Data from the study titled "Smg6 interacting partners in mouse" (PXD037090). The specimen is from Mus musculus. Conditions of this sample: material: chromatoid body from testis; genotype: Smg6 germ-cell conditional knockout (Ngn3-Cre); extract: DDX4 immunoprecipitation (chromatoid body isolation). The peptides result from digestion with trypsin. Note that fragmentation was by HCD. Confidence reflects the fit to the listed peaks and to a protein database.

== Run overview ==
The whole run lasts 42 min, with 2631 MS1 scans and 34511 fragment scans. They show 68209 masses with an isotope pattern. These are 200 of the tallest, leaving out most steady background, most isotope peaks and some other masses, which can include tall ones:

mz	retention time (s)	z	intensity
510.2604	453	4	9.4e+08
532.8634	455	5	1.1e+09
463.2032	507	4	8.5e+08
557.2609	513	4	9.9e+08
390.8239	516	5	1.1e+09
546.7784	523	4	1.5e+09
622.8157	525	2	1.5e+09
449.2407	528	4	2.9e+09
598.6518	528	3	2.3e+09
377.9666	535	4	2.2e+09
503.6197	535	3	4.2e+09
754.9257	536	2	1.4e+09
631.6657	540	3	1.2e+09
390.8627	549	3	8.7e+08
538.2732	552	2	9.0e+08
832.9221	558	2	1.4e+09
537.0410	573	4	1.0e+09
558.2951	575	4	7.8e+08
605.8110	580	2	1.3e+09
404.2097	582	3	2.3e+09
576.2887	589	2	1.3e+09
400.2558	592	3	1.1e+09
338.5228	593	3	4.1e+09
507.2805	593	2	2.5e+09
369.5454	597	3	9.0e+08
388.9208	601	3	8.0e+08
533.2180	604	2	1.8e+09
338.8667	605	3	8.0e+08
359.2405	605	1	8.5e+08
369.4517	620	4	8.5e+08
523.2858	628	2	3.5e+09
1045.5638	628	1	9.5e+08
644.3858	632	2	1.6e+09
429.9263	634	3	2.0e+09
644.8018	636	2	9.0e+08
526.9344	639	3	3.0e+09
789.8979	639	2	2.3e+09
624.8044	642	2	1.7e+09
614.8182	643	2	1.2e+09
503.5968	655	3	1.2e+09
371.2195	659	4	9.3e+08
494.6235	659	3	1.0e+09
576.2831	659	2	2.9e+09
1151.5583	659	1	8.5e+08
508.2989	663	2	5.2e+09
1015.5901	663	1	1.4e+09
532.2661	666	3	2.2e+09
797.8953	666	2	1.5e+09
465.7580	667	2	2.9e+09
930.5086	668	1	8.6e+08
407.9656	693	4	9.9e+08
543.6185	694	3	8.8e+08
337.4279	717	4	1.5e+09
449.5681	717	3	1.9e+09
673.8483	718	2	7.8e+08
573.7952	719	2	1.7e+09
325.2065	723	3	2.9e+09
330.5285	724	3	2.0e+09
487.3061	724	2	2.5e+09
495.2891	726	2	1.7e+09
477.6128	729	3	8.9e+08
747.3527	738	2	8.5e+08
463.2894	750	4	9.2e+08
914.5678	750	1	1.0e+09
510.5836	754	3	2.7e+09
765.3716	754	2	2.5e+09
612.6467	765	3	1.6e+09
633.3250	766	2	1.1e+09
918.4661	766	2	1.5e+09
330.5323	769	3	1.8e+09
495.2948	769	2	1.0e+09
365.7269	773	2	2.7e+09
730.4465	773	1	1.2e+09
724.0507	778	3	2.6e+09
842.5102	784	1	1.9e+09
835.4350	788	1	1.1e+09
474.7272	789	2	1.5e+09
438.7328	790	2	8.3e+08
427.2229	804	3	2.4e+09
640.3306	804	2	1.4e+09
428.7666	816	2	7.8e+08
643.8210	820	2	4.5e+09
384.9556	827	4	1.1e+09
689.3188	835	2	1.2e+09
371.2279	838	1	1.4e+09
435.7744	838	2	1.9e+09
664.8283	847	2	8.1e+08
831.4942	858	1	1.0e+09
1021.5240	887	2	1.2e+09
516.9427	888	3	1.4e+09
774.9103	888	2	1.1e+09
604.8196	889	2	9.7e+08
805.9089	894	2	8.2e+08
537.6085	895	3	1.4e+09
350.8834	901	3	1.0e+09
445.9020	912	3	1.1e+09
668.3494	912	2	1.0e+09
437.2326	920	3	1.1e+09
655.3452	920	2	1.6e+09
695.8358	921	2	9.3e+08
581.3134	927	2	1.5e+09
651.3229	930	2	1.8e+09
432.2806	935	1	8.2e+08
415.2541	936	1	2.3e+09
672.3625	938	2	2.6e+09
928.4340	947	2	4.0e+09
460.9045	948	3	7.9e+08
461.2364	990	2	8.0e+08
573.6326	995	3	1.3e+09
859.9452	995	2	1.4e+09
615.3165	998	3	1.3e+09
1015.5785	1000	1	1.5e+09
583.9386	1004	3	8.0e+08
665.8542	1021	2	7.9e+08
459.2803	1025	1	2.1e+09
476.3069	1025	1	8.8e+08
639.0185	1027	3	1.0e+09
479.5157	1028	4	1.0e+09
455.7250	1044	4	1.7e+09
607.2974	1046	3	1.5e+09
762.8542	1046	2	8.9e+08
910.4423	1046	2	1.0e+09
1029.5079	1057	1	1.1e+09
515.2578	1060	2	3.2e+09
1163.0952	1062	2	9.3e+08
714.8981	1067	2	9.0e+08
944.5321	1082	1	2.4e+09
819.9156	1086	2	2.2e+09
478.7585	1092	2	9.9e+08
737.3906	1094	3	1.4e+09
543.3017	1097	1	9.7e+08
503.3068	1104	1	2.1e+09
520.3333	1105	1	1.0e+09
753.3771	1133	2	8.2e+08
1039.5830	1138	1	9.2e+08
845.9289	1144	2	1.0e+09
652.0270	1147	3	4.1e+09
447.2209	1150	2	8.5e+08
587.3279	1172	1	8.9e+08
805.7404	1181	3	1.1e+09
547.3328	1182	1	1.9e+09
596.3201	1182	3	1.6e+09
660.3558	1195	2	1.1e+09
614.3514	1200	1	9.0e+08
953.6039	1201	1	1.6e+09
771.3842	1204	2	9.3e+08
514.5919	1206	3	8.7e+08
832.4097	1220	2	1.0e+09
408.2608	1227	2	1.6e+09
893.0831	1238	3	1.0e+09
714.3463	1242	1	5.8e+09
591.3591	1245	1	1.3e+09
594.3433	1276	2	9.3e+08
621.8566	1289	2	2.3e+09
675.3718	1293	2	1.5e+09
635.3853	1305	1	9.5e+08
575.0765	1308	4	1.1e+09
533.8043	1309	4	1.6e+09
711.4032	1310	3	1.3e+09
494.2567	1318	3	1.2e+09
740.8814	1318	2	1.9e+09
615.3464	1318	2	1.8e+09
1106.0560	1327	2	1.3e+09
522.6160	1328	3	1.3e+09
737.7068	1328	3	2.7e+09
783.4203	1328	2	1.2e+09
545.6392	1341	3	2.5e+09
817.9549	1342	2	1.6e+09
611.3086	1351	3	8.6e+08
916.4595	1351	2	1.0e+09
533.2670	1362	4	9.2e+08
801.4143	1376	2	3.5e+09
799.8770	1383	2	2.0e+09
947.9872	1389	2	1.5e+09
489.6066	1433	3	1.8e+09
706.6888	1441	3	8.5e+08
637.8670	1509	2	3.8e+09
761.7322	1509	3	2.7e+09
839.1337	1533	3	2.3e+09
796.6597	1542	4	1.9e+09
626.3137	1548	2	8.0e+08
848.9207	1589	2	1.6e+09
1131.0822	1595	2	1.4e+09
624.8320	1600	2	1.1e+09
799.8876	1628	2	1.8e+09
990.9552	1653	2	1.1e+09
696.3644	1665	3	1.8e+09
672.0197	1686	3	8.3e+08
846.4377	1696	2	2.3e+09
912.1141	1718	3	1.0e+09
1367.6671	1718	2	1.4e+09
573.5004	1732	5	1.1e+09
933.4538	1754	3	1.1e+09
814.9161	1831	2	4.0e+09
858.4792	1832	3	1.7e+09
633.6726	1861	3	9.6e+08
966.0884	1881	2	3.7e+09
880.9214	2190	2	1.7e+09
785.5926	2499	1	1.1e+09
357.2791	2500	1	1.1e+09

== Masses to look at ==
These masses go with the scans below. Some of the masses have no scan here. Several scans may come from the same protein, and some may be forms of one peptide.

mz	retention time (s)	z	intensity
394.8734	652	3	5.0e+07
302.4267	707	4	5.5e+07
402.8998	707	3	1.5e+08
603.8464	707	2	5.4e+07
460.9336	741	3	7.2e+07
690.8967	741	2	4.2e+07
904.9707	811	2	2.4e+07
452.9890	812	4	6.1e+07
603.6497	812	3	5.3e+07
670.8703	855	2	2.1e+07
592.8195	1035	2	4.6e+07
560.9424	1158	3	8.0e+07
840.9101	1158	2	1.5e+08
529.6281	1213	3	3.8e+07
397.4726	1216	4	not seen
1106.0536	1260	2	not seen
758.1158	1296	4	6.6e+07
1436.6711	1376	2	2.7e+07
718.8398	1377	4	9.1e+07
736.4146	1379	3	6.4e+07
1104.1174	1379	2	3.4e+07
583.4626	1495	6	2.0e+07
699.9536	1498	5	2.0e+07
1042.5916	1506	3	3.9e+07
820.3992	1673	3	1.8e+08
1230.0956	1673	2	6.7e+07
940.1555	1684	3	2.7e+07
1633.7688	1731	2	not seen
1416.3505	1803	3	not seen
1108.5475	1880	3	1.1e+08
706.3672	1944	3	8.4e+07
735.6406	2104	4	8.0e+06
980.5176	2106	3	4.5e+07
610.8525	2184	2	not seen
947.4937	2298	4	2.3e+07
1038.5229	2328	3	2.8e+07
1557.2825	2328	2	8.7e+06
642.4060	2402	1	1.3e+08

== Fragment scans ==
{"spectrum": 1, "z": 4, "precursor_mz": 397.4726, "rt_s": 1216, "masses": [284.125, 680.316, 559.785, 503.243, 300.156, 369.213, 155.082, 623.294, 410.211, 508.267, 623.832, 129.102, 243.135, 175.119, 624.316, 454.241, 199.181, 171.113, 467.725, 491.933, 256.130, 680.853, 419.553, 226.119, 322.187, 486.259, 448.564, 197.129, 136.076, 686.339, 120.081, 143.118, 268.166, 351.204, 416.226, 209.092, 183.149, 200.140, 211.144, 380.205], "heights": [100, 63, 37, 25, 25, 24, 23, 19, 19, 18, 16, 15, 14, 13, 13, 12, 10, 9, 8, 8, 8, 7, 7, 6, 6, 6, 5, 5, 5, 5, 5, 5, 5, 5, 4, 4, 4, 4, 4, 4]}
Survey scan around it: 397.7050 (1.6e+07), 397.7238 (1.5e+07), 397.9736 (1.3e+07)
Best candidate: LLNKLADLMERDR [high]
Protein: Aldehyde dehydrogenase 1A1 (Aldh1a1, P24549) (or a close relative)
Peak assignments: 559.785 -> y9²⁺, 503.243 -> y8²⁺, 300.156 -> int. LAD, 410.211 -> y6²⁺, 623.832 -> y10²⁺, 175.119 -> y1, 454.241 -> y11³⁺, 199.181 -> a2, 467.725 -> y7²⁺, 491.933 -> y12³⁺, 680.853 -> y11²⁺, 416.226 -> y10³⁺

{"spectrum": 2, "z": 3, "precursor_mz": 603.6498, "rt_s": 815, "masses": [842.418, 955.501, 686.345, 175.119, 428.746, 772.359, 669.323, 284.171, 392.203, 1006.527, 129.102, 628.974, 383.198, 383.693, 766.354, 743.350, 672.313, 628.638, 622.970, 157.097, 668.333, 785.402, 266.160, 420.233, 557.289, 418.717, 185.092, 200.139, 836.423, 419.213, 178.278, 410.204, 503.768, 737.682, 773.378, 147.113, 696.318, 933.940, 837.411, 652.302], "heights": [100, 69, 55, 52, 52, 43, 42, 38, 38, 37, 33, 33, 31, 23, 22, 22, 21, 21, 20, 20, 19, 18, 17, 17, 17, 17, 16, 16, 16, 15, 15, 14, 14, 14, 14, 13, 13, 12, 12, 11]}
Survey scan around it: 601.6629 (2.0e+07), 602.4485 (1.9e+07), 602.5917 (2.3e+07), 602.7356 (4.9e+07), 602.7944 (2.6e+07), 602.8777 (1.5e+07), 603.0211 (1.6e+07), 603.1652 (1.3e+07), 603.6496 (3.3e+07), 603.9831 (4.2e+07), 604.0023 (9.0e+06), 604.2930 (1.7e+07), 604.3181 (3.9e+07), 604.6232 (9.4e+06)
Best candidate: QVKESNPALGIDC[Carbamidomethyl]LHK [high]
Protein: T-complex protein 1 subunit epsilon (Cct5, P80316)
Peak assignments: 842.418 -> y7, 955.501 -> y8, 686.345 -> b6, 669.323 -> b6-NH3, 284.171 -> y2, 392.203 -> b7²⁺, 1006.527 -> b10-H2O, 129.102 -> y1-H2O, 383.198 -> b7-H2O²⁺, 383.693 -> b7-NH3²⁺, 672.313 -> y5, 668.333 -> b6-H2O, 785.402 -> y6, 266.160 -> y2-H2O, 557.289 -> y4, 418.717 -> b8-H2O²⁺, 200.139 -> a2, 836.423 -> b8-H2O, 503.768 -> b10-H2O²⁺, 147.113 -> y1, 837.411 -> b8-NH3

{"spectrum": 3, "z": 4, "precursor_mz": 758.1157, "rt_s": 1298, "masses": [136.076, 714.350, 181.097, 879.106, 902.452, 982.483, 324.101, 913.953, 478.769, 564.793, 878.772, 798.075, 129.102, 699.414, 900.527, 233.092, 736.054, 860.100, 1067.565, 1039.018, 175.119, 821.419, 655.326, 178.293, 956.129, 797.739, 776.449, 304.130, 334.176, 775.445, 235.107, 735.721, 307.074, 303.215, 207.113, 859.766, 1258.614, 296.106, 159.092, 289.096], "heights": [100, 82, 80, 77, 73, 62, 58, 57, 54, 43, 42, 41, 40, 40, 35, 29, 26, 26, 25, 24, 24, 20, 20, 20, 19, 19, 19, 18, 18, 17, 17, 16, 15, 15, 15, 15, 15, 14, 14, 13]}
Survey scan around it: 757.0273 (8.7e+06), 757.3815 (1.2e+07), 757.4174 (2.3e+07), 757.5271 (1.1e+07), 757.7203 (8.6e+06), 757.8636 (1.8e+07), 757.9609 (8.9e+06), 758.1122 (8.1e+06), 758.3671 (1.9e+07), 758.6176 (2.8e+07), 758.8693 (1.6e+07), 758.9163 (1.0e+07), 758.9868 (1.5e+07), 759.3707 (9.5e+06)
Best candidate: YC[Carbamidomethyl]AGWADKIHGQTIPSDGDIFTYTRR at M+1 [high]
Protein: Aldehyde dehydrogenase 1A1 (Aldh1a1, P24549)
Peak assignments: 136.076 -> imm Y, 714.350 -> y12²⁺, 879.106 -> y23³⁺ isotope, 902.452 -> y24³⁺, 982.483 -> y17²⁺, 324.101 -> b2, 913.953 -> y16²⁺, 478.769 -> y7²⁺, 564.793 -> y9²⁺, 878.772 -> y23³⁺, 798.075 -> y21³⁺ isotope, 736.054 -> y19³⁺ isotope, 860.100 -> y22³⁺ isotope, 1039.018 -> y18²⁺, 175.119 -> y1, 821.419 -> y14²⁺, 655.326 -> y17³⁺, 797.739 -> y21³⁺, 735.721 -> y19³⁺, 859.766 -> y22³⁺, 296.106 -> a2, 159.092 -> imm W, 289.096 -> int. C[Carbamidomethyl]AG

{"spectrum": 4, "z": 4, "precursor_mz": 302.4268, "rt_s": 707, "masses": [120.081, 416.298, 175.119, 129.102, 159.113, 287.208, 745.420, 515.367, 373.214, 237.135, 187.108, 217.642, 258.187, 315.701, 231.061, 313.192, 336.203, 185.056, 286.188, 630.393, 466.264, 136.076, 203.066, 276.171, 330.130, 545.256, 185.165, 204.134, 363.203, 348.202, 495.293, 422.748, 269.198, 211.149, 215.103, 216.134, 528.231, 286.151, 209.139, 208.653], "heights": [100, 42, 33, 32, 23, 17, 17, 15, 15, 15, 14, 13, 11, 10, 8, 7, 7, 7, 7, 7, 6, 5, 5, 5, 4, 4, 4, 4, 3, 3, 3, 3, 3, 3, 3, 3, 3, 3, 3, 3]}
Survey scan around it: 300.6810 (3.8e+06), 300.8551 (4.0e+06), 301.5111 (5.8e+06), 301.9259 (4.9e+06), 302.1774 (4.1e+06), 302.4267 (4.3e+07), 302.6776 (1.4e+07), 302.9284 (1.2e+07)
Best candidate: FKSVDDVIKR [high]
Protein: Aldehyde dehydrogenase 1A1 (Aldh1a1, P24549)
Peak assignments: 120.081 -> imm F, 416.298 -> y3, 175.119 -> y1, 159.113 -> int. SV-CO, 745.420 -> y6, 515.367 -> y4, 373.214 -> y6²⁺, 187.108 -> int. SV, 258.187 -> y4²⁺, 315.701 -> y5²⁺, 231.061 -> int. DD, 286.188 -> y2-NH3, 630.393 -> y5, 466.264 -> y8²⁺, 203.066 -> int. DD-CO, 276.171 -> b2, 330.130 -> int. VDD, 363.203 -> b3, 422.748 -> y7²⁺, 215.103 -> int. VD, 216.134 -> int. KS, 208.653 -> y3²⁺

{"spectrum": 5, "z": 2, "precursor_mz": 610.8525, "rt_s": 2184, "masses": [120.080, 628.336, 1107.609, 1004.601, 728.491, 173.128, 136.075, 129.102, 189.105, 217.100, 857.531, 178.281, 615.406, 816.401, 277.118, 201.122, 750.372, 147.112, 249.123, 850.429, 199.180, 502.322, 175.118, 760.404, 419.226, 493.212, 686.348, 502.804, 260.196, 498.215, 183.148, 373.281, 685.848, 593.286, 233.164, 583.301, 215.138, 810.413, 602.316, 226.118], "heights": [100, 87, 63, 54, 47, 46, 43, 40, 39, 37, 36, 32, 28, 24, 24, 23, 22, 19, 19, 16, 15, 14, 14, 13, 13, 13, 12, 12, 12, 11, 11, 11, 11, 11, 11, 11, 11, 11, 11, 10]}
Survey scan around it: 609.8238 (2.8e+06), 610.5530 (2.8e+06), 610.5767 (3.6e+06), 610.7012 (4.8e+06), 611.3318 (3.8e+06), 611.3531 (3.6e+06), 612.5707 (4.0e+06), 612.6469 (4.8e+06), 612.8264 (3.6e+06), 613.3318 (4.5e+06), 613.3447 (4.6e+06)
Best candidate: ICFELLELLK [high]
Protein: Splicing factor 3B subunit 1 (Sf3b1, Q99NB9)
Peak assignments: 120.080 -> imm F, 1107.609 -> y9, 1004.601 -> y8, 728.491 -> y6, 129.102 -> y1-H2O, 189.105 -> a2, 217.100 -> b2, 857.531 -> y7, 615.406 -> y5, 277.118 -> int. FE, 147.112 -> y1, 249.123 -> int. FE-CO, 502.322 -> y4, 493.212 -> b4, 502.804 -> y8²⁺, 260.196 -> y2, 373.281 -> y3

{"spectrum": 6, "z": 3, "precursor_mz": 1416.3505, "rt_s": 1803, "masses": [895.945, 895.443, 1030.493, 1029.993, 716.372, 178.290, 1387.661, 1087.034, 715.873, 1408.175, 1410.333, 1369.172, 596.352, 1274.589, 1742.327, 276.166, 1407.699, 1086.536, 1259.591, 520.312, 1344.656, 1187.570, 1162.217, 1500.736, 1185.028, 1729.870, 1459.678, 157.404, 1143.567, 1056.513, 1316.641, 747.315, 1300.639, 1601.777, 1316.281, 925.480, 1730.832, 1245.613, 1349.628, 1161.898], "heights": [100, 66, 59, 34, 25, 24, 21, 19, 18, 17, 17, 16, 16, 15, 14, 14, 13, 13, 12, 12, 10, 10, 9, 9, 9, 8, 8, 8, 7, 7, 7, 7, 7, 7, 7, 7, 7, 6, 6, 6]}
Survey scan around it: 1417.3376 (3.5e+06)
Best candidate: TSLGPNGLDKMMVDKDGDVTITNDGATILSMMDVDHQIAK [fairly high]
Protein: T-complex protein 1 subunit epsilon (Cct5, P80316)
Peak assignments: 1030.493 -> y19²⁺, 1387.661 -> y12, 1087.034 -> y20²⁺, 1410.333 -> prec-H2O³⁺, 596.352 -> y5, 1274.589 -> y11, 1259.591 -> b24²⁺, 1344.656 -> b13, 1187.570 -> y10, 1500.736 -> y13, 1729.870 -> y16, 1459.678 -> b14, 1056.513 -> y9, 1601.777 -> y14, 925.480 -> y8, 1245.613 -> b12

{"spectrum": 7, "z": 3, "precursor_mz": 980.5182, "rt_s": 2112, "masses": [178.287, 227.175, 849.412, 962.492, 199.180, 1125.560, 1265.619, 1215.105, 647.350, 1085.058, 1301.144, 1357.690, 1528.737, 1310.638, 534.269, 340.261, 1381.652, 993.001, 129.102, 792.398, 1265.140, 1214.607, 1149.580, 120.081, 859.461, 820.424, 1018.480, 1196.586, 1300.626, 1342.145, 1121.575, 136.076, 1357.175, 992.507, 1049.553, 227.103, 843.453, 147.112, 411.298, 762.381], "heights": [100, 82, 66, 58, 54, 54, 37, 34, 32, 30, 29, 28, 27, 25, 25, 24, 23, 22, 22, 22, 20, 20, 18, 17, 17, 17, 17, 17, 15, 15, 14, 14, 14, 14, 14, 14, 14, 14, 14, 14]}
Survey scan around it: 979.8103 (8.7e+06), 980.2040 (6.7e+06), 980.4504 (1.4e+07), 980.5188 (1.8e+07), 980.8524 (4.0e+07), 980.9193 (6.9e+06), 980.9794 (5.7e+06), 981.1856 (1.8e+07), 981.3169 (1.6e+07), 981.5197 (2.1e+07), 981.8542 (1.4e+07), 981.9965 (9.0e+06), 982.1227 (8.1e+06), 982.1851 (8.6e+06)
Best candidate: LLLATMEALNGGKVFANAYLSDLGGC[Carbamidomethyl]IK [high]
Protein: Aldehyde dehydrogenase 1A1 (Aldh1a1, P24549)
Peak assignments: 227.175 -> b2, 849.412 -> y8, 962.492 -> y9, 199.180 -> a2, 1125.560 -> y10, 1215.105 -> y23²⁺ isotope, 647.350 -> y6, 1528.737 -> y14, 1310.638 -> y12, 534.269 -> y5, 340.261 -> b3, 1381.652 -> y13, 993.001 -> y19²⁺ isotope, 129.102 -> y1-H2O, 1265.140 -> y24²⁺, 1214.607 -> y23²⁺, 120.081 -> imm F, 1196.586 -> y11, 1300.626 -> y25²⁺, 136.076 -> imm Y, 1357.175 -> y26²⁺, 992.507 -> y19²⁺, 843.453 -> b8, 147.112 -> y1, 411.298 -> b4, 762.381 -> y7

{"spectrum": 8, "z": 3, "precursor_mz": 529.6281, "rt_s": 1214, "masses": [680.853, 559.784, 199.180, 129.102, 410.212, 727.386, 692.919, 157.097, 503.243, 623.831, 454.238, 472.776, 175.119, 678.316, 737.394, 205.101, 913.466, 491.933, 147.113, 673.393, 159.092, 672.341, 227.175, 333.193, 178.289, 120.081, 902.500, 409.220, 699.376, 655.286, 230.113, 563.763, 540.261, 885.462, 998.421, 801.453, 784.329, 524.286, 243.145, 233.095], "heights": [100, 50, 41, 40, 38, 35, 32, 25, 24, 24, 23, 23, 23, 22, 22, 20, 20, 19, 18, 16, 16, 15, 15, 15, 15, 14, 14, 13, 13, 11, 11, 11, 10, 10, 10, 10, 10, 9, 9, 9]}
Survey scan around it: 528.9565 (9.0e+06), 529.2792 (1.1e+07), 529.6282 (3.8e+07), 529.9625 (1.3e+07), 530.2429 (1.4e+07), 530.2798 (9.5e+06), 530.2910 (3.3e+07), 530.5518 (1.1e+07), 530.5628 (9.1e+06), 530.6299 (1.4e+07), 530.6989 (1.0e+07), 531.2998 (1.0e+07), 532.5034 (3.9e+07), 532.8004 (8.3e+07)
Same neutral mass as scan 1, in a different charge state and at about the same time. Recurring here: that scan's y1, y6²⁺, y8²⁺, y9²⁺, y10²⁺, y11²⁺, y11³⁺ and y12³⁺.
Best candidate: LLNKLADLMERDR [high]
Protein: Aldehyde dehydrogenase 1A1 (Aldh1a1, P24549) (or a close relative)
Peak assignments: 680.853 -> y11²⁺, 559.784 -> y9²⁺, 199.180 -> a2, 410.212 -> y6²⁺, 503.243 -> y8²⁺, 623.831 -> y10²⁺, 454.238 -> y11³⁺, 175.119 -> y1, 737.394 -> y12²⁺, 491.933 -> y12³⁺, 672.341 -> y11-NH3²⁺, 227.175 -> b2, 243.145 -> int. NK

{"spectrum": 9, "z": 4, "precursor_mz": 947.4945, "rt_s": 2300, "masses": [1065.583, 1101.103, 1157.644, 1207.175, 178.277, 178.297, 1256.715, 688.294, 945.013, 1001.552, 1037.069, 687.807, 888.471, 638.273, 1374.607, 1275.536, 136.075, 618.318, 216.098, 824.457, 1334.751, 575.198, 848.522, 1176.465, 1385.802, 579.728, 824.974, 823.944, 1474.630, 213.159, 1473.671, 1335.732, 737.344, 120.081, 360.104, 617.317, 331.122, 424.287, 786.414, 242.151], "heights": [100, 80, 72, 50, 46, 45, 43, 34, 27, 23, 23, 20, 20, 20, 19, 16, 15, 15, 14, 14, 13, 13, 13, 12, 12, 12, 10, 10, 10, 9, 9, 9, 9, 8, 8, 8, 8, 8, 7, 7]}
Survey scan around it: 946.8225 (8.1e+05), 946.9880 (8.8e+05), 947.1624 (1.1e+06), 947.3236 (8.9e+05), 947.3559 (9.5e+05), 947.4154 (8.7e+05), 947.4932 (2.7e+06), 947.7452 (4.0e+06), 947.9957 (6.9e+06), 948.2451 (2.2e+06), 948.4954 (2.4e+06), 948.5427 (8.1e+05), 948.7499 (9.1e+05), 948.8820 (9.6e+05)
Best candidate: SQDDEIGDGTTGVVVLAGALLEEAEQLLDRGIHPIR [fairly high]
Protein: T-complex protein 1 subunit epsilon (Cct5, P80316)
Peak assignments: 1065.583 -> y19²⁺, 1101.103 -> y20²⁺, 1157.644 -> y21²⁺, 1207.175 -> y22²⁺, 1256.715 -> y23²⁺, 945.013 -> y16²⁺, 1001.552 -> y17²⁺, 1037.069 -> y18²⁺, 888.471 -> y15²⁺, 1374.607 -> b14, 1275.536 -> b13, 216.098 -> b2, 1334.751 -> y25²⁺, 575.198 -> b5, 848.522 -> y7, 1176.465 -> b12, 823.944 -> y14²⁺, 213.159 -> int. VL, 1473.671 -> b15, 360.104 -> int. DDE, 331.122 -> b3, 242.151 -> int. QL

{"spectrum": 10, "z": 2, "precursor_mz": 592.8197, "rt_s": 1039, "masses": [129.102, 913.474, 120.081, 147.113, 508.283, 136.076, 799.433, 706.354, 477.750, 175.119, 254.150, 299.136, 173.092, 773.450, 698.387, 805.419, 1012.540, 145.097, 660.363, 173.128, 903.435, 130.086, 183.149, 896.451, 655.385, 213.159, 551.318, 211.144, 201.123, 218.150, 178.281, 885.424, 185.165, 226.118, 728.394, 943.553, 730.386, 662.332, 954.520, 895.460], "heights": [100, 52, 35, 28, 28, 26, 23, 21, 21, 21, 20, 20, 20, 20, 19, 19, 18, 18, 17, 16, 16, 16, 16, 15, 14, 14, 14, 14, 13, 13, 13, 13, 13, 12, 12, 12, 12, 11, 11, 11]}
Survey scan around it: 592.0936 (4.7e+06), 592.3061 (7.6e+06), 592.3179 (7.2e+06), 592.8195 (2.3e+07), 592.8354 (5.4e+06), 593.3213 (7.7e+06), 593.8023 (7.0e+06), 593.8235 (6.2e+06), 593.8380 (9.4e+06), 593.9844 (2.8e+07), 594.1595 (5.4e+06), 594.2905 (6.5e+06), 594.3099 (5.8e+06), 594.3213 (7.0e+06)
Best candidate: ATVNTFGYIAK [high]
Protein: Splicing factor 3B subunit 1 (Sf3b1, Q99NB9)
Peak assignments: 129.102 -> y1-H2O, 913.474 -> y8, 120.081 -> imm F, 147.113 -> y1, 136.076 -> imm Y, 799.433 -> y7, 254.150 -> b3-H2O, 173.092 -> b2, 698.387 -> y6, 1012.540 -> y9, 145.097 -> a2, 130.086 -> y1-NH3, 896.451 -> y8-NH3, 551.318 -> y5, 201.123 -> y2-NH3, 218.150 -> y2, 895.460 -> y8-H2O

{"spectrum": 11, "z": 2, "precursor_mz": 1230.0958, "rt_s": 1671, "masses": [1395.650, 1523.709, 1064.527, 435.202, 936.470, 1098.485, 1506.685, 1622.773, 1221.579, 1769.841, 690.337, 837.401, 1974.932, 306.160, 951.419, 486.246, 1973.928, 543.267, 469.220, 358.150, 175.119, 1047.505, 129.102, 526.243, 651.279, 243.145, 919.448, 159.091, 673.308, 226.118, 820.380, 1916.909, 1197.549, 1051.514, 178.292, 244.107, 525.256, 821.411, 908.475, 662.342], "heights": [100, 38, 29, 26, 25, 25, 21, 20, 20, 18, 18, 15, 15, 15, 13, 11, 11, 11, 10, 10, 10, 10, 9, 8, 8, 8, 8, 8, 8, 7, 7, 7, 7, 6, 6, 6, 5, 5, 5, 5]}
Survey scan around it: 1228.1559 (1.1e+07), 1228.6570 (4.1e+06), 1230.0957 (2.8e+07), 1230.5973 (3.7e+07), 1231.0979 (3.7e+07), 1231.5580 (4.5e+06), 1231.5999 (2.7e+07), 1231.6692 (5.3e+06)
Best candidate: WGNKGFFVQPTVFSNVTDEMR [high]
Protein: Aldehyde dehydrogenase 1A1 (Aldh1a1, P24549) (or a close relative)
Peak assignments: 1395.650 -> y12, 1523.709 -> y13, 1064.527 -> b9, 435.202 -> y3, 936.470 -> b8, 1098.485 -> y9, 1506.685 -> y13-NH3, 1622.773 -> y14, 1221.579 -> prec-NH3²⁺, 1769.841 -> y15, 690.337 -> b6, 837.401 -> b7, 1974.932 -> y17 isotope, 306.160 -> y2, 951.419 -> y8, 486.246 -> b4, 1973.928 -> y17, 543.267 -> b5, 469.220 -> b4-NH3, 358.150 -> b3, 175.119 -> y1, 1047.505 -> b9-NH3, 526.243 -> b5-NH3, 651.279 -> y5, 243.145 -> int. NK, 919.448 -> b8-NH3, 159.091 -> imm W, 673.308 -> b6-NH3, 226.118 -> int. QP, 820.380 -> b7-NH3, 1916.909 -> y16, 1197.549 -> y10, 1051.514 -> y18²⁺, 244.107 -> b2, 525.256 -> b5-H2O, 908.475 -> a8, 662.342 -> a6

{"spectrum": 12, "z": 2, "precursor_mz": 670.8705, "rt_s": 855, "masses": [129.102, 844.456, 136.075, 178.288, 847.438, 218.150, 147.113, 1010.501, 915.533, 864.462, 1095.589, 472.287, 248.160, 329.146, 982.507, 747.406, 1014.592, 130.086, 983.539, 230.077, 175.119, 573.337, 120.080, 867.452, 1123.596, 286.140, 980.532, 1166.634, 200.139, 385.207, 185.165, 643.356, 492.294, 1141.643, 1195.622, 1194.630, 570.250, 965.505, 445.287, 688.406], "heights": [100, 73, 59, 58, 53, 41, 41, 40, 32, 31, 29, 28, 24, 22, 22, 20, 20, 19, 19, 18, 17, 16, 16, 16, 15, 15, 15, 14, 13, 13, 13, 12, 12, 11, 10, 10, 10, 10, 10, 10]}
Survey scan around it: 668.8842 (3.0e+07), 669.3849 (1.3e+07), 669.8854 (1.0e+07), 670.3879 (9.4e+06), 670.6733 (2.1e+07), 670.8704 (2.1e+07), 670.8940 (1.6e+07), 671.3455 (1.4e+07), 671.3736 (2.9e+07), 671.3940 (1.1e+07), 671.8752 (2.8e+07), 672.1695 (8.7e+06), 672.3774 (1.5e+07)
Best candidate: RATVNTFGYIAK [fairly high]
Protein: Splicing factor 3B subunit 1 (Sf3b1, Q99NB9)
Peak assignments: 129.102 -> y1-H2O, 136.075 -> imm Y, 847.438 -> b8, 218.150 -> y2, 147.113 -> y1, 1010.501 -> b9, 1095.589 -> y10-H2O, 982.507 -> a9, 130.086 -> y1-NH3, 120.080 -> imm F, 1123.596 -> b10, 1166.634 -> y11-H2O, 200.139 -> y2-H2O, 643.356 -> b6, 1194.630 -> b11

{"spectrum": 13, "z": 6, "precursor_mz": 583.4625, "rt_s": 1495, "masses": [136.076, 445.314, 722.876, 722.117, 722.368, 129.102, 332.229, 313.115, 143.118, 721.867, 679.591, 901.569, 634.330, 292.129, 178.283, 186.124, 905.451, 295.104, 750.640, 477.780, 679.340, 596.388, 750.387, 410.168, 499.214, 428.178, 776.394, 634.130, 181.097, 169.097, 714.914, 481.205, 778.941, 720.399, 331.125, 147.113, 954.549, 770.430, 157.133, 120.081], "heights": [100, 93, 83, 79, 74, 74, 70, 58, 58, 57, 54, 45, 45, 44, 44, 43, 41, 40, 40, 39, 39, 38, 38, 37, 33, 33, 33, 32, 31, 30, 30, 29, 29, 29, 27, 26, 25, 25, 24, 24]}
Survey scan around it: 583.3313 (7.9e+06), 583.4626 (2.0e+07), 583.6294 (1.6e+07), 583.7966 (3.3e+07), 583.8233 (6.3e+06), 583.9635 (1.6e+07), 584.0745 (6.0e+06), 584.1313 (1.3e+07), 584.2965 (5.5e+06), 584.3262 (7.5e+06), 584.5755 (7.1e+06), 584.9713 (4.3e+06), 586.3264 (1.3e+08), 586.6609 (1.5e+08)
Best candidate: ESNPALGIDC[Carbamidomethyl]LHKGSNDMQYQHVIETLIGKK [fairly high]
Protein: T-complex protein 1 subunit epsilon (Cct5, P80316)
Peak assignments: 136.076 -> imm Y, 445.314 -> y4, 129.102 -> y1-H2O, 332.229 -> y3, 313.115 -> b3-H2O, 901.569 -> y8, 905.451 -> y23³⁺, 410.168 -> b4-H2O, 499.214 -> b5, 428.178 -> b4, 714.914 -> y12²⁺, 481.205 -> b5-H2O, 778.941 -> y13²⁺, 331.125 -> b3, 147.113 -> y1, 770.430 -> y13-NH3²⁺

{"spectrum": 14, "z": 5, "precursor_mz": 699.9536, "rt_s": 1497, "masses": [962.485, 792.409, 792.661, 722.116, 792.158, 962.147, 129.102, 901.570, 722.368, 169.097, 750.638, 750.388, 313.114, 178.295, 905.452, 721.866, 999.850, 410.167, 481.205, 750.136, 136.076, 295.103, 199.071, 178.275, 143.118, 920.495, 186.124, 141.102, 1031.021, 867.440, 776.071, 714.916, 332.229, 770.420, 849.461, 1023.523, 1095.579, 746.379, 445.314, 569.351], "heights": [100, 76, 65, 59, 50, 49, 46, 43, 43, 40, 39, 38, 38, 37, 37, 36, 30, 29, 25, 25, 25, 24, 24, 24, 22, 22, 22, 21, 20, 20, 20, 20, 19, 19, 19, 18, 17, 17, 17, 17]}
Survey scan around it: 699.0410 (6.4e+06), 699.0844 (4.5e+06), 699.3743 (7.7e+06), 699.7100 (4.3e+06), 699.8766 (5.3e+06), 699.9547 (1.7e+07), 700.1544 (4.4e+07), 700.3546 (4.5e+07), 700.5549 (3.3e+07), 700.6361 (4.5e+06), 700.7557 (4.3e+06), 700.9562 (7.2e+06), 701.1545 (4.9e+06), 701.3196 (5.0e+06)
Same neutral mass as scan 13, at another charge and at about the same time. The peaks in common include scan 13's y3, y4, y8, y12²⁺ and y23³⁺.
Best candidate: ESNPALGIDC[Carbamidomethyl]LHKGSNDMQYQHVIETLIGKK [fairly high]
Protein: T-complex protein 1 subunit epsilon (Cct5, P80316)
Peak assignments: 962.485 -> y25³⁺ isotope, 962.147 -> y25³⁺, 129.102 -> y1-H2O, 901.570 -> y8, 313.114 -> b3-H2O, 905.452 -> y23³⁺, 999.850 -> y26³⁺, 410.167 -> b4-H2O, 481.205 -> b5-H2O, 136.076 -> imm Y, 199.071 -> b2-H2O, 1031.021 -> y18²⁺, 776.071 -> y20³⁺, 714.916 -> y12²⁺, 332.229 -> y3, 770.420 -> y13-NH3²⁺, 1023.523 -> y27³⁺, 445.314 -> y4, 569.351 -> y10²⁺

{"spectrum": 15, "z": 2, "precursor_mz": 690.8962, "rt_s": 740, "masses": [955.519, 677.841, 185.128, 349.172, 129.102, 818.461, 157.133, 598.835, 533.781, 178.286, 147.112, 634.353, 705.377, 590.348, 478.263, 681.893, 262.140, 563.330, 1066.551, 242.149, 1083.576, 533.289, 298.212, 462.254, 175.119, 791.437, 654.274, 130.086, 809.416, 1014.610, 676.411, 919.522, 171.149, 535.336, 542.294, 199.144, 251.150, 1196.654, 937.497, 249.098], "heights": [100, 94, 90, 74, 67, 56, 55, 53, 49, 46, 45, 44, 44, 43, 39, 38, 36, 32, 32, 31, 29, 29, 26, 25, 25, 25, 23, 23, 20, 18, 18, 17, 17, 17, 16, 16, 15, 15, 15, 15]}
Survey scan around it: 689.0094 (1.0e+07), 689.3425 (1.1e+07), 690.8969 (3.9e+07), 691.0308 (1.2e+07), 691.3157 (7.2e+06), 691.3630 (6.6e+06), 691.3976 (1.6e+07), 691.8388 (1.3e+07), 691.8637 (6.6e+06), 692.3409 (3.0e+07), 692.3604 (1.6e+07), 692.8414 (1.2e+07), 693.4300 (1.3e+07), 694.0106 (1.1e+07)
Best candidate: IAIQHLDKISDK [high]
Protein: T-complex protein 1 subunit epsilon (Cct5, P80316)
Peak assignments: 955.519 -> y8, 185.128 -> b2, 349.172 -> y3, 129.102 -> y1-H2O, 818.461 -> y7, 157.133 -> a2, 598.835 -> y10²⁺, 533.781 -> y9-NH3²⁺, 147.112 -> y1, 634.353 -> y11²⁺, 705.377 -> y6, 590.348 -> y5, 478.263 -> y8²⁺, 681.893 -> prec-H2O²⁺, 262.140 -> y2, 563.330 -> b5, 1066.551 -> y9-NH3, 242.149 -> int. IQ, 1083.576 -> y9, 533.289 -> y9-H2O²⁺, 298.212 -> b3, 462.254 -> y4, 791.437 -> b7, 130.086 -> y1-NH3, 1014.610 -> b9-H2O, 676.411 -> b6, 535.336 -> a5, 542.294 -> y9²⁺, 251.150 -> int. HL, 1196.654 -> y10, 937.497 -> y8-H2O

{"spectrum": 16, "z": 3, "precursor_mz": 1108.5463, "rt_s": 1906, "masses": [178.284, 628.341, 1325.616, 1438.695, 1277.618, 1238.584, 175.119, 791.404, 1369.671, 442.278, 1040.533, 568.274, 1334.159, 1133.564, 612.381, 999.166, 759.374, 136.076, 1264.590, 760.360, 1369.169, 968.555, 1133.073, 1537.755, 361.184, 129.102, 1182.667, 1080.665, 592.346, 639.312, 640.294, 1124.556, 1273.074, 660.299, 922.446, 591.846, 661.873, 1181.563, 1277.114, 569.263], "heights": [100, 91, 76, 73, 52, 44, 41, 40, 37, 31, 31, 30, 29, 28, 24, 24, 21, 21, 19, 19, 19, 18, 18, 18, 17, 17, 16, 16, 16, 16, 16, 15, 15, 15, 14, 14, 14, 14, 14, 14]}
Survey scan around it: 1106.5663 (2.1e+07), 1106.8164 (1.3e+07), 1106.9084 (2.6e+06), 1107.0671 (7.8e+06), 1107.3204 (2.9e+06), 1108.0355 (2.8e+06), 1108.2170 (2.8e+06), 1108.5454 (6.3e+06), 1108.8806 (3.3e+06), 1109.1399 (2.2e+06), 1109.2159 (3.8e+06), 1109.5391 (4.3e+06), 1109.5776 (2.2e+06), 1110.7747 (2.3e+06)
Best candidate: ETGANLAIC[Carbamidomethyl]QWGFDDEANHLLLQN[Deamidated]GLPAVR [medium] / ETGANLAIC[Carbamidomethyl]QWGFDDEANHLLLQ[Deamidated]NGLPAVR [very low]
Protein: T-complex protein 1 subunit epsilon (Cct5, P80316)
Peak assignments (first sequence): 1277.618 -> y22²⁺, 175.119 -> y1, 1369.671 -> y24²⁺, 442.278 -> y4, 1040.533 -> y19²⁺, 568.274 -> b6-H2O, 1334.159 -> y23²⁺, 1133.564 -> y20²⁺, 612.381 -> y6, 968.555 -> y9, 639.312 -> b7-H2O, 640.294 -> b7-NH3, 1124.556 -> y20-H2O²⁺, 569.263 -> b6-NH3

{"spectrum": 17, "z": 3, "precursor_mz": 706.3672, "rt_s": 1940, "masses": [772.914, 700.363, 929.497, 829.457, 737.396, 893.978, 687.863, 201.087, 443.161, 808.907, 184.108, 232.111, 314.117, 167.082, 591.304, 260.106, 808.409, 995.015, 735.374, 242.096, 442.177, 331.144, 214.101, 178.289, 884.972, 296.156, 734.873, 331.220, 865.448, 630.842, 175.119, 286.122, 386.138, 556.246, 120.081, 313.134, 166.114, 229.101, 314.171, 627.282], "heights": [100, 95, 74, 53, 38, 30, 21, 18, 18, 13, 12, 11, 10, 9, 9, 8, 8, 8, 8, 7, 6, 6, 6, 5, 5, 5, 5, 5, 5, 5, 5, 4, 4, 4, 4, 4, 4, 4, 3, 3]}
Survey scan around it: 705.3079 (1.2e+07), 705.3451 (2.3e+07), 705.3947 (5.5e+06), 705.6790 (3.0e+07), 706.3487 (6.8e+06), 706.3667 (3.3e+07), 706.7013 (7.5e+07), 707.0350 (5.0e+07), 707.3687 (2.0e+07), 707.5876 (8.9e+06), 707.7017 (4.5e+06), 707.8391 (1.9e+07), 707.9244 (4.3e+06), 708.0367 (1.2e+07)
Best candidate: QMAEIAVNAVLTVADMERR [high]
Protein: T-complex protein 1 subunit epsilon (Cct5, P80316)
Peak assignments: 772.914 -> y14²⁺, 700.363 -> prec-H2O³⁺, 929.497 -> y17²⁺, 829.457 -> y15²⁺, 737.396 -> y13²⁺, 893.978 -> y16²⁺, 687.863 -> y12²⁺, 201.087 -> int. AE, 443.161 -> b4-NH3, 232.111 -> a2, 314.117 -> b3-NH3, 591.304 -> y4, 260.106 -> b2, 995.015 -> y18²⁺, 242.096 -> b2-H2O, 442.177 -> b4-H2O, 331.144 -> b3, 884.972 -> y16-H2O²⁺, 296.156 -> y4²⁺, 331.220 -> y2, 630.842 -> y11²⁺, 175.119 -> y1, 556.246 -> b5-NH3, 313.134 -> b3-H2O, 166.114 -> y2²⁺, 314.171 -> int. AEI, 627.282 -> b6-NH3

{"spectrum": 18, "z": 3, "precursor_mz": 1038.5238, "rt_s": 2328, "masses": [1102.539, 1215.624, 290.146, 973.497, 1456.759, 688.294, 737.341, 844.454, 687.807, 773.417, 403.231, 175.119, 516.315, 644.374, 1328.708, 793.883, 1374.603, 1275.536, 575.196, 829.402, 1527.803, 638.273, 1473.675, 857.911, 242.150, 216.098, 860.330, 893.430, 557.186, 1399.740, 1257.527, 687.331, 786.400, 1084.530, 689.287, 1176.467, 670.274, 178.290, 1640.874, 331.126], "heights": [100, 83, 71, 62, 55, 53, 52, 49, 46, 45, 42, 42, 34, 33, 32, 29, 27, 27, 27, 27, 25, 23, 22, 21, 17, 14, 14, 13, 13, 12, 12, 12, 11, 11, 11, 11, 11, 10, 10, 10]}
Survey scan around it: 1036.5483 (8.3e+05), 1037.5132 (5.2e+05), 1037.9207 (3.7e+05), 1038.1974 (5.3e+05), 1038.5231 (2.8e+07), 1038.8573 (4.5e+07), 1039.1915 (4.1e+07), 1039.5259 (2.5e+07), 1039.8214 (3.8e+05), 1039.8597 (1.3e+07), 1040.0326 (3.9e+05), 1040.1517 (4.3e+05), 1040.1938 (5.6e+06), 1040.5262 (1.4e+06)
Against scan 9, the neutral mass is about 673.40 Da lighter. Recurring here: that scan's b2, b3, b5, b12, b13, b14 and b15. Shifted by that mass: scan 9's y7 to 175.119 (y1 here).
Best candidate: SQDDEIGDGTTGVVVLAGALLEEAEQLLDR [high]
Protein: T-complex protein 1 subunit epsilon (Cct5, P80316)
Peak assignments: 1102.539 -> y9, 1215.624 -> y10, 290.146 -> y2, 973.497 -> y8, 1456.759 -> y13, 844.454 -> y7, 773.417 -> y6, 403.231 -> y3, 175.119 -> y1, 516.315 -> y4, 644.374 -> y5, 1328.708 -> y11, 1374.603 -> b14, 1275.536 -> b13, 575.196 -> b5, 1527.803 -> y14, 1473.675 -> b15, 242.150 -> int. QL, 216.098 -> b2, 860.330 -> b8, 557.186 -> b5-H2O, 1399.740 -> y12, 1257.527 -> b13-H2O, 1084.530 -> y9-H2O, 1176.467 -> b12, 670.274 -> b6-H2O, 1640.874 -> y15, 331.126 -> b3

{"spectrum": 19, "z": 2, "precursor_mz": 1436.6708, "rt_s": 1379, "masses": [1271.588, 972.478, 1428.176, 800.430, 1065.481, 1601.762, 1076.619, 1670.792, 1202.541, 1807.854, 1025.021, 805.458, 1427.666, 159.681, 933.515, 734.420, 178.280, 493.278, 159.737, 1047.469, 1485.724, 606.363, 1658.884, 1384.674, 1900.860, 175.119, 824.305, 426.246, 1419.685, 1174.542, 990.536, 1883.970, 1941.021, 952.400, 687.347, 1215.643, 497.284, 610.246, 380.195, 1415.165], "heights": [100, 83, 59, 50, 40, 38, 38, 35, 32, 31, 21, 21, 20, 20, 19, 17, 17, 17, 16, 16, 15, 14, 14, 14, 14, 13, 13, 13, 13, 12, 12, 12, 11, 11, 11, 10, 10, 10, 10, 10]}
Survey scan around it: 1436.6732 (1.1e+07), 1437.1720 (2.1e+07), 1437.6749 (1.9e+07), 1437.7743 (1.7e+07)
Best candidate: YC[Carbamidomethyl]AGWADKIHGQTIPSDGDIFTYTR [high]
Protein: Aldehyde dehydrogenase 1A1 (Aldh1a1, P24549)
Peak assignments: 1271.588 -> y11, 972.478 -> y8, 1428.176 -> prec-NH3²⁺, 800.430 -> y6, 1065.481 -> b9, 1601.762 -> b14, 1670.792 -> y15, 1202.541 -> b10, 1807.854 -> y16, 1025.021 -> y18²⁺, 1427.666 -> prec-H2O²⁺, 1047.469 -> b9-H2O, 1485.724 -> y13, 1384.674 -> y12, 1900.860 -> b17, 175.119 -> y1, 824.305 -> b7, 1174.542 -> y10, 952.400 -> b8, 687.347 -> y5

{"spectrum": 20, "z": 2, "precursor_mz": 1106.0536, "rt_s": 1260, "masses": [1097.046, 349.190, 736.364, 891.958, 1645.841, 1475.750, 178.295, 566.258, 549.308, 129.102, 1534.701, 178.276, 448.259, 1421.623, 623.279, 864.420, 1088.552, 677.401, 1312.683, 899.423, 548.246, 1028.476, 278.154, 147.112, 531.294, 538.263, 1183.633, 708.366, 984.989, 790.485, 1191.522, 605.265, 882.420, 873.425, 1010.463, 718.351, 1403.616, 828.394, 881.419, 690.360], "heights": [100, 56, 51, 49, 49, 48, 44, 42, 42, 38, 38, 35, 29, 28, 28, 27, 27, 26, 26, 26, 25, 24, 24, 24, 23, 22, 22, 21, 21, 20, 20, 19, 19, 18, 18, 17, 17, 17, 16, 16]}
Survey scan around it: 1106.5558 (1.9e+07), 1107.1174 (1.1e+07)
Best candidate: ELGEHGLYEYTELKTVAMK [high]
Protein: Aldehyde dehydrogenase 1A1 (Aldh1a1, P24549)
Peak assignments: 1097.046 -> prec-H2O²⁺, 349.190 -> y3, 736.364 -> b7, 891.958 -> y15²⁺, 1645.841 -> y14, 1475.750 -> y12, 566.258 -> b5, 549.308 -> y5, 129.102 -> y1-H2O, 1534.701 -> b13, 448.259 -> y4, 1421.623 -> b12, 623.279 -> b6, 677.401 -> y6, 1312.683 -> y11, 899.423 -> b8, 548.246 -> b5-H2O, 1028.476 -> b9, 278.154 -> y2, 147.112 -> y1, 531.294 -> y5-H2O, 538.263 -> a5, 1183.633 -> y10, 708.366 -> a7, 984.989 -> y17²⁺, 790.485 -> y7, 1191.522 -> b10, 605.265 -> b6-H2O, 882.420 -> b15²⁺, 873.425 -> b15-H2O²⁺, 1010.463 -> b9-H2O, 718.351 -> b7-H2O, 1403.616 -> b12-H2O, 881.419 -> b8-H2O

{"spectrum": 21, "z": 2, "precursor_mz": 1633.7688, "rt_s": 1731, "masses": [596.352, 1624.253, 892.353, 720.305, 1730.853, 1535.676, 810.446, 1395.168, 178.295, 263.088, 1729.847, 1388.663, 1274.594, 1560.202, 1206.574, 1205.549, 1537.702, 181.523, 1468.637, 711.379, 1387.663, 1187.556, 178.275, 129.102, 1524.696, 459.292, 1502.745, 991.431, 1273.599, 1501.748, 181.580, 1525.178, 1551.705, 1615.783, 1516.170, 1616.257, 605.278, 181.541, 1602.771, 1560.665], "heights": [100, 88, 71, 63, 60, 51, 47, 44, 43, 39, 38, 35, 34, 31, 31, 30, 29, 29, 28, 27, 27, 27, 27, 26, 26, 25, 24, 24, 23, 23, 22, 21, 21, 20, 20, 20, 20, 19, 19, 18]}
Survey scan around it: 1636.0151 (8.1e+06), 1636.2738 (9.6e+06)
Best candidate: MMVDKDGDVTITNDGATILSMMDVDHQIAK at M+2 [fairly high]
Protein: T-complex protein 1 subunit epsilon (Cct5, P80316)
Peak assignments: 596.352 -> y5, 1624.253 -> prec-NH3²⁺, 892.353 -> b8, 720.305 -> b6, 1730.853 -> y16 isotope, 1535.676 -> b14, 810.446 -> y7, 263.088 -> b2, 1729.847 -> y16, 1388.663 -> y12 isotope, 1274.594 -> y11, 1205.549 -> b11, 711.379 -> y6, 1387.663 -> y12, 1187.556 -> y10, 129.102 -> y1-H2O, 459.292 -> y4, 991.431 -> b9, 605.278 -> b5

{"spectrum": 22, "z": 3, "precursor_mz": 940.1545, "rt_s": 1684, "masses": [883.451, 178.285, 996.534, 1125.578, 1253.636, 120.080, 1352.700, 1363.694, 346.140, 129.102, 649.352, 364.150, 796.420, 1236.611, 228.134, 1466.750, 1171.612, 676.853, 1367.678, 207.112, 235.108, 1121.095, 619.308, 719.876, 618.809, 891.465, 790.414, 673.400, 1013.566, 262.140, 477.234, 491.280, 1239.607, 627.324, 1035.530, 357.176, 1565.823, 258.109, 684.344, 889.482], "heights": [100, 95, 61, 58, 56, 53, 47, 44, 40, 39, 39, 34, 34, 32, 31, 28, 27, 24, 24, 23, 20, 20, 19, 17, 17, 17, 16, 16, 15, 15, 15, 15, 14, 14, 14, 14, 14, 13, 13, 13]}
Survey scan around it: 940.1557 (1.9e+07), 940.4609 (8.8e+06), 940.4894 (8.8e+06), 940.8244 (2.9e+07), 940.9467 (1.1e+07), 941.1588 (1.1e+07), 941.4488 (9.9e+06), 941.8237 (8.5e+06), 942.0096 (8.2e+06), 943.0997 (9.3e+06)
Best candidate: FSELTSEKLGFAGVVQEISFGTTKDK [high]
Protein: T-complex protein 1 subunit epsilon (Cct5, P80316)
Peak assignments: 883.451 -> y8, 996.534 -> y9, 1125.578 -> y10, 1253.636 -> y11, 120.080 -> imm F, 1352.700 -> y12, 346.140 -> b3-H2O, 129.102 -> y1-H2O, 649.352 -> y6, 364.150 -> b3, 796.420 -> y7, 1236.611 -> y11-NH3, 228.134 -> int. VQ, 1466.750 -> b14, 1171.612 -> y22²⁺, 676.853 -> y12²⁺, 1367.678 -> b13, 207.112 -> a2, 235.108 -> b2, 1121.095 -> y21²⁺, 619.308 -> y11-NH3²⁺ isotope, 618.809 -> y11-NH3²⁺, 790.414 -> y15²⁺, 262.140 -> y2, 477.234 -> b4, 491.280 -> y4, 627.324 -> y11²⁺, 1035.530 -> b9, 357.176 -> int. VQE, 1565.823 -> b15, 258.109 -> int. QE, 684.344 -> b13²⁺

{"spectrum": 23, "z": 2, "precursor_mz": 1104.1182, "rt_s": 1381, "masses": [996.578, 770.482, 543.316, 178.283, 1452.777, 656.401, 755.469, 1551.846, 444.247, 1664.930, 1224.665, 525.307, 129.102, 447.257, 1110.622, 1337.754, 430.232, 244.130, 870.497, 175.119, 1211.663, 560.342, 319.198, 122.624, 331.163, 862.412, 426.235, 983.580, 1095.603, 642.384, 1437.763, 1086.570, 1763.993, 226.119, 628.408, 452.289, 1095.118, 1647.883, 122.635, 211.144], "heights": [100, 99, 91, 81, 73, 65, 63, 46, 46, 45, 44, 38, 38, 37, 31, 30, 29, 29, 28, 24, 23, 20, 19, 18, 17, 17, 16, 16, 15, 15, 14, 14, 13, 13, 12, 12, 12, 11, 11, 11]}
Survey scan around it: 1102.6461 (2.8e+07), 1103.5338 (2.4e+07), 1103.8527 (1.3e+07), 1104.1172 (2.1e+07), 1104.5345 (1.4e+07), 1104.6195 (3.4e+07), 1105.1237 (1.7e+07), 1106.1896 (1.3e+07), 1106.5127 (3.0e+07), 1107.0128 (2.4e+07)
Best candidate: ISDKVLVDINNPEPLIQTAK [high]
Protein: T-complex protein 1 subunit epsilon (Cct5, P80316)
Peak assignments: 996.578 -> y9, 770.482 -> y7, 543.316 -> b5, 1452.777 -> y13, 656.401 -> b6, 755.469 -> b7, 1551.846 -> y14, 444.247 -> b4, 1664.930 -> y15, 1224.665 -> y11, 525.307 -> b5-H2O, 129.102 -> y1-H2O, 447.257 -> y4, 1110.622 -> y10, 1337.754 -> y12, 430.232 -> y4-NH3, 244.130 -> int. DK, 870.497 -> b8, 1211.663 -> b11, 560.342 -> y5, 319.198 -> y3, 331.163 -> int. SDK, 426.235 -> b4-H2O, 983.580 -> b9, 1095.603 -> prec-NH3²⁺, 1437.763 -> b13, 1763.993 -> y16, 628.408 -> a6, 452.289 -> int. PLIQ, 1095.118 -> prec-H2O²⁺, 211.144 -> int. PL

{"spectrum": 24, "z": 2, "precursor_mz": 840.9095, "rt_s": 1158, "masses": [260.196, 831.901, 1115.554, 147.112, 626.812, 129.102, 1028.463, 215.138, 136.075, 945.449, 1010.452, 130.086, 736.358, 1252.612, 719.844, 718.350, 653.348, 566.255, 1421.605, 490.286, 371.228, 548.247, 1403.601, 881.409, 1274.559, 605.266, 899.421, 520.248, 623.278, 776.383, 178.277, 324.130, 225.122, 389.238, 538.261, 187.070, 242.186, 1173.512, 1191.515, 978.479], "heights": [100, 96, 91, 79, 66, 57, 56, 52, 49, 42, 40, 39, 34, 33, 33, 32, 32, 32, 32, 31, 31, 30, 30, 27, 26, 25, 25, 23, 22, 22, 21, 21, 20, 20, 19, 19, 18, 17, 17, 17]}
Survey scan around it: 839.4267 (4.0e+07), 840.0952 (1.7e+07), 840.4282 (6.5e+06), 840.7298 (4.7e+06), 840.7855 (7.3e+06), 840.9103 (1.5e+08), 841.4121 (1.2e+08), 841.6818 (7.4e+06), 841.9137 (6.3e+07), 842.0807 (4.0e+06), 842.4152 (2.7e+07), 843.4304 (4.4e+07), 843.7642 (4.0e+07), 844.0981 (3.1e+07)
Against scan 20, this peptide measures about 530.29 Da lighter. Recurring here: that scan's b5, b6, b7, b8, b9, b10, b12 and y1. Shifted by that mass, divided by the ion's charge: that scan's y7 to 260.196 (y2 here), y10 to 653.348 (y5 here), y12 to 945.449 (y7 here), y14 to 1115.554 (y9 here), y15²⁺ to 626.812 (y10²⁺ here).
Best candidate: ELGEHGLYEYTELK [high]
Protein: Aldehyde dehydrogenase 1A1 (Aldh1a1, P24549) (or a close relative)
Peak assignments: 260.196 -> y2, 831.901 -> prec-H2O²⁺, 1115.554 -> y9, 147.112 -> y1, 626.812 -> y10²⁺, 129.102 -> y1-H2O, 1028.463 -> b9, 215.138 -> a2, 136.075 -> imm Y, 945.449 -> y7, 1010.452 -> b9-H2O, 130.086 -> y1-NH3, 736.358 -> b7, 1252.612 -> y10, 719.844 -> y12²⁺, 718.350 -> b7-H2O, 653.348 -> y5, 566.255 -> b5, 1421.605 -> b12, 490.286 -> y4, 371.228 -> y3-H2O, 548.247 -> b5-H2O, 1403.601 -> b12-H2O, 881.409 -> b8-H2O, 1274.559 -> b11-H2O, 605.266 -> b6-H2O, 899.421 -> b8, 623.278 -> b6, 776.383 -> y13²⁺, 324.130 -> int. GEH, 225.122 -> b2-H2O, 389.238 -> y3, 538.261 -> a5, 187.070 -> int. GE, 242.186 -> y2-H2O, 1173.512 -> b10-H2O, 1191.515 -> b10

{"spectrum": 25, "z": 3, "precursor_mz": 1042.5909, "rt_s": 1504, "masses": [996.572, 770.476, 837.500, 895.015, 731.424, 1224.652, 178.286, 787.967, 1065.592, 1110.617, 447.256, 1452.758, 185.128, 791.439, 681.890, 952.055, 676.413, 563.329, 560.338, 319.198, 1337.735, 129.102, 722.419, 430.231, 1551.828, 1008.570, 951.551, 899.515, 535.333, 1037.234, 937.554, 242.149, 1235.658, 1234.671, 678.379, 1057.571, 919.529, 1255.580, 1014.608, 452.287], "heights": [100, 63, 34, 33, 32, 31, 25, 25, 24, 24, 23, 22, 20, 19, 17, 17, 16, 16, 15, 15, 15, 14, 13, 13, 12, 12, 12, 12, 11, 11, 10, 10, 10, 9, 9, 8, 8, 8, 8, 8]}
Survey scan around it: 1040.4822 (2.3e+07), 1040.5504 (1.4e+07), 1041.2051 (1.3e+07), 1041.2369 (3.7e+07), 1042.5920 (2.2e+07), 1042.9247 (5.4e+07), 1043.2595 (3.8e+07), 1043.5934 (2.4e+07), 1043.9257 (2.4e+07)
Relative to scan 23, this peptide measures about 918.53 Da heavier. Shared peaks include scan 23's y5, y7, y9, y10, y11, y12, y13 and y14.
Best candidate: IAIQHLDKISDKVLVDINNPEPLIQTAK [high]
Protein: T-complex protein 1 subunit epsilon (Cct5, P80316)
Peak assignments: 996.572 -> y9, 770.476 -> y7, 837.500 -> b15²⁺, 895.015 -> b16²⁺, 731.424 -> b13²⁺, 1224.652 -> y11, 787.967 -> b14²⁺, 1065.592 -> b19²⁺, 1110.617 -> y10, 447.256 -> y4, 1452.758 -> y13, 185.128 -> b2, 791.439 -> b7, 681.890 -> b12²⁺, 952.055 -> b17²⁺ isotope, 676.413 -> b6, 563.329 -> b5, 560.338 -> y5, 319.198 -> y3, 1337.735 -> y12, 129.102 -> y1-H2O, 722.419 -> b13-H2O²⁺, 430.231 -> y4-NH3, 1551.828 -> y14, 1008.570 -> b18²⁺, 951.551 -> b17²⁺, 899.515 -> y8, 535.333 -> a5, 242.149 -> int. IQ, 1234.671 -> b11, 678.379 -> int. PEPLIQ, 919.529 -> b8, 1014.608 -> b9-H2O, 452.287 -> int. PLIQ

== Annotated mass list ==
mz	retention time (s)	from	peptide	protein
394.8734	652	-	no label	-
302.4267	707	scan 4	FKSVDDVIKR	Aldh1a1
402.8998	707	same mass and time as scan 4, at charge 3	FKSVDDVIKR	Aldh1a1
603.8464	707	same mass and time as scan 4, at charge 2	FKSVDDVIKR	Aldh1a1
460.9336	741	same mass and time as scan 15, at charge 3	IAIQHLDKISDK	Cct5
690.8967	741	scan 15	IAIQHLDKISDK	Cct5
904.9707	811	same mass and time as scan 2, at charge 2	QVKESNPALGIDC[Carbamidomethyl]LHK	Cct5
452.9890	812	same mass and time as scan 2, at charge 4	QVKESNPALGIDC[Carbamidomethyl]LHK	Cct5
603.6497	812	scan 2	QVKESNPALGIDC[Carbamidomethyl]LHK	Cct5
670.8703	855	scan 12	RATVNTFGYIAK	Sf3b1
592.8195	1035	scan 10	ATVNTFGYIAK	Sf3b1
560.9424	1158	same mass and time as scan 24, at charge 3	ELGEHGLYEYTELK	Aldh1a1 (or a close relative)
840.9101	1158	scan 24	ELGEHGLYEYTELK	Aldh1a1 (or a close relative)
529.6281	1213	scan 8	LLNKLADLMERDR	Aldh1a1 (or a close relative)
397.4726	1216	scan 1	LLNKLADLMERDR	Aldh1a1 (or a close relative)
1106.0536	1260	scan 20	ELGEHGLYEYTELKTVAMK	Aldh1a1
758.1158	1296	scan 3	YC[Carbamidomethyl]AGWADKIHGQTIPSDGDIFTYTRR at M+1	Aldh1a1
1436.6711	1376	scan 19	YC[Carbamidomethyl]AGWADKIHGQTIPSDGDIFTYTR	Aldh1a1
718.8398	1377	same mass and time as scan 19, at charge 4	YC[Carbamidomethyl]AGWADKIHGQTIPSDGDIFTYTR	Aldh1a1
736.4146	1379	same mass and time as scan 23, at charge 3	ISDKVLVDINNPEPLIQTAK	Cct5
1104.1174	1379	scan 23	ISDKVLVDINNPEPLIQTAK	Cct5
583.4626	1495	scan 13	ESNPALGIDC[Carbamidomethyl]LHKGSNDMQYQHVIETLIGKK	Cct5
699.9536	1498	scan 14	ESNPALGIDC[Carbamidomethyl]LHKGSNDMQYQHVIETLIGKK	Cct5
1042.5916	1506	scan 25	IAIQHLDKISDKVLVDINNPEPLIQTAK	Cct5
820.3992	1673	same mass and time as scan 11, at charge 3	WGNKGFFVQPTVFSNVTDEMR	Aldh1a1 (or a close relative)
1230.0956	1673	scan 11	WGNKGFFVQPTVFSNVTDEMR	Aldh1a1 (or a close relative)
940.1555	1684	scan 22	FSELTSEKLGFAGVVQEISFGTTKDK	Cct5
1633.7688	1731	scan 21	MMVDKDGDVTITNDGATILSMMDVDHQIAK at M+2	Cct5
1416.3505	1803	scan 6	TSLGPNGLDKMMVDKDGDVTITNDGATILSMMDVDHQIAK	Cct5
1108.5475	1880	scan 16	ETGANLAIC[Carbamidomethyl]QWGFDDEANHLLLQN[Deamidated]GLPAVR (site uncertain)	Cct5
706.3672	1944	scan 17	QMAEIAVNAVLTVADMERR	Cct5
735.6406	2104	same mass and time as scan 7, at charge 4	LLLATMEALNGGKVFANAYLSDLGGC[Carbamidomethyl]IK	Aldh1a1
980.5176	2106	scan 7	LLLATMEALNGGKVFANAYLSDLGGC[Carbamidomethyl]IK	Aldh1a1
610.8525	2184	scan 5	ICFELLELLK	Sf3b1
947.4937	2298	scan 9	SQDDEIGDGTTGVVVLAGALLEEAEQLLDRGIHPIR	Cct5
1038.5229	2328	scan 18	SQDDEIGDGTTGVVVLAGALLEEAEQLLDR	Cct5
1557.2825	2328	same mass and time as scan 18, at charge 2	SQDDEIGDGTTGVVVLAGALLEEAEQLLDR	Cct5
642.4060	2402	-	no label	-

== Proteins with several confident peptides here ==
- Scans 1, 3, 4, 7, 8, 11, 19, 20 and 24: 8 peptides of Aldehyde dehydrogenase 1A1 (Aldh1a1, P24549). These scans cover residues 88-128, 132-157, 375-395, 411-420 and 477-495 of its 501 residues. 3 of the peptides could also come from a close relative.
- Scans 2, 6, 9, 13, 14, 15, 16, 17, 18, 21, 22, 23 and 25: 12 peptides of T-complex protein 1 subunit epsilon (Cct5, P80316). These scans cover residues 50-89, 97-132, 143-170, 184-202, 294-323, 345-370 and 481-514 of its 541 residues.
- Scans 5, 10 and 12: 3 peptides of Splicing factor 3B subunit 1 (Sf3b1, Q99NB9). These scans cover residues 1058-1067 and 1075-1086 of its 1304 residues.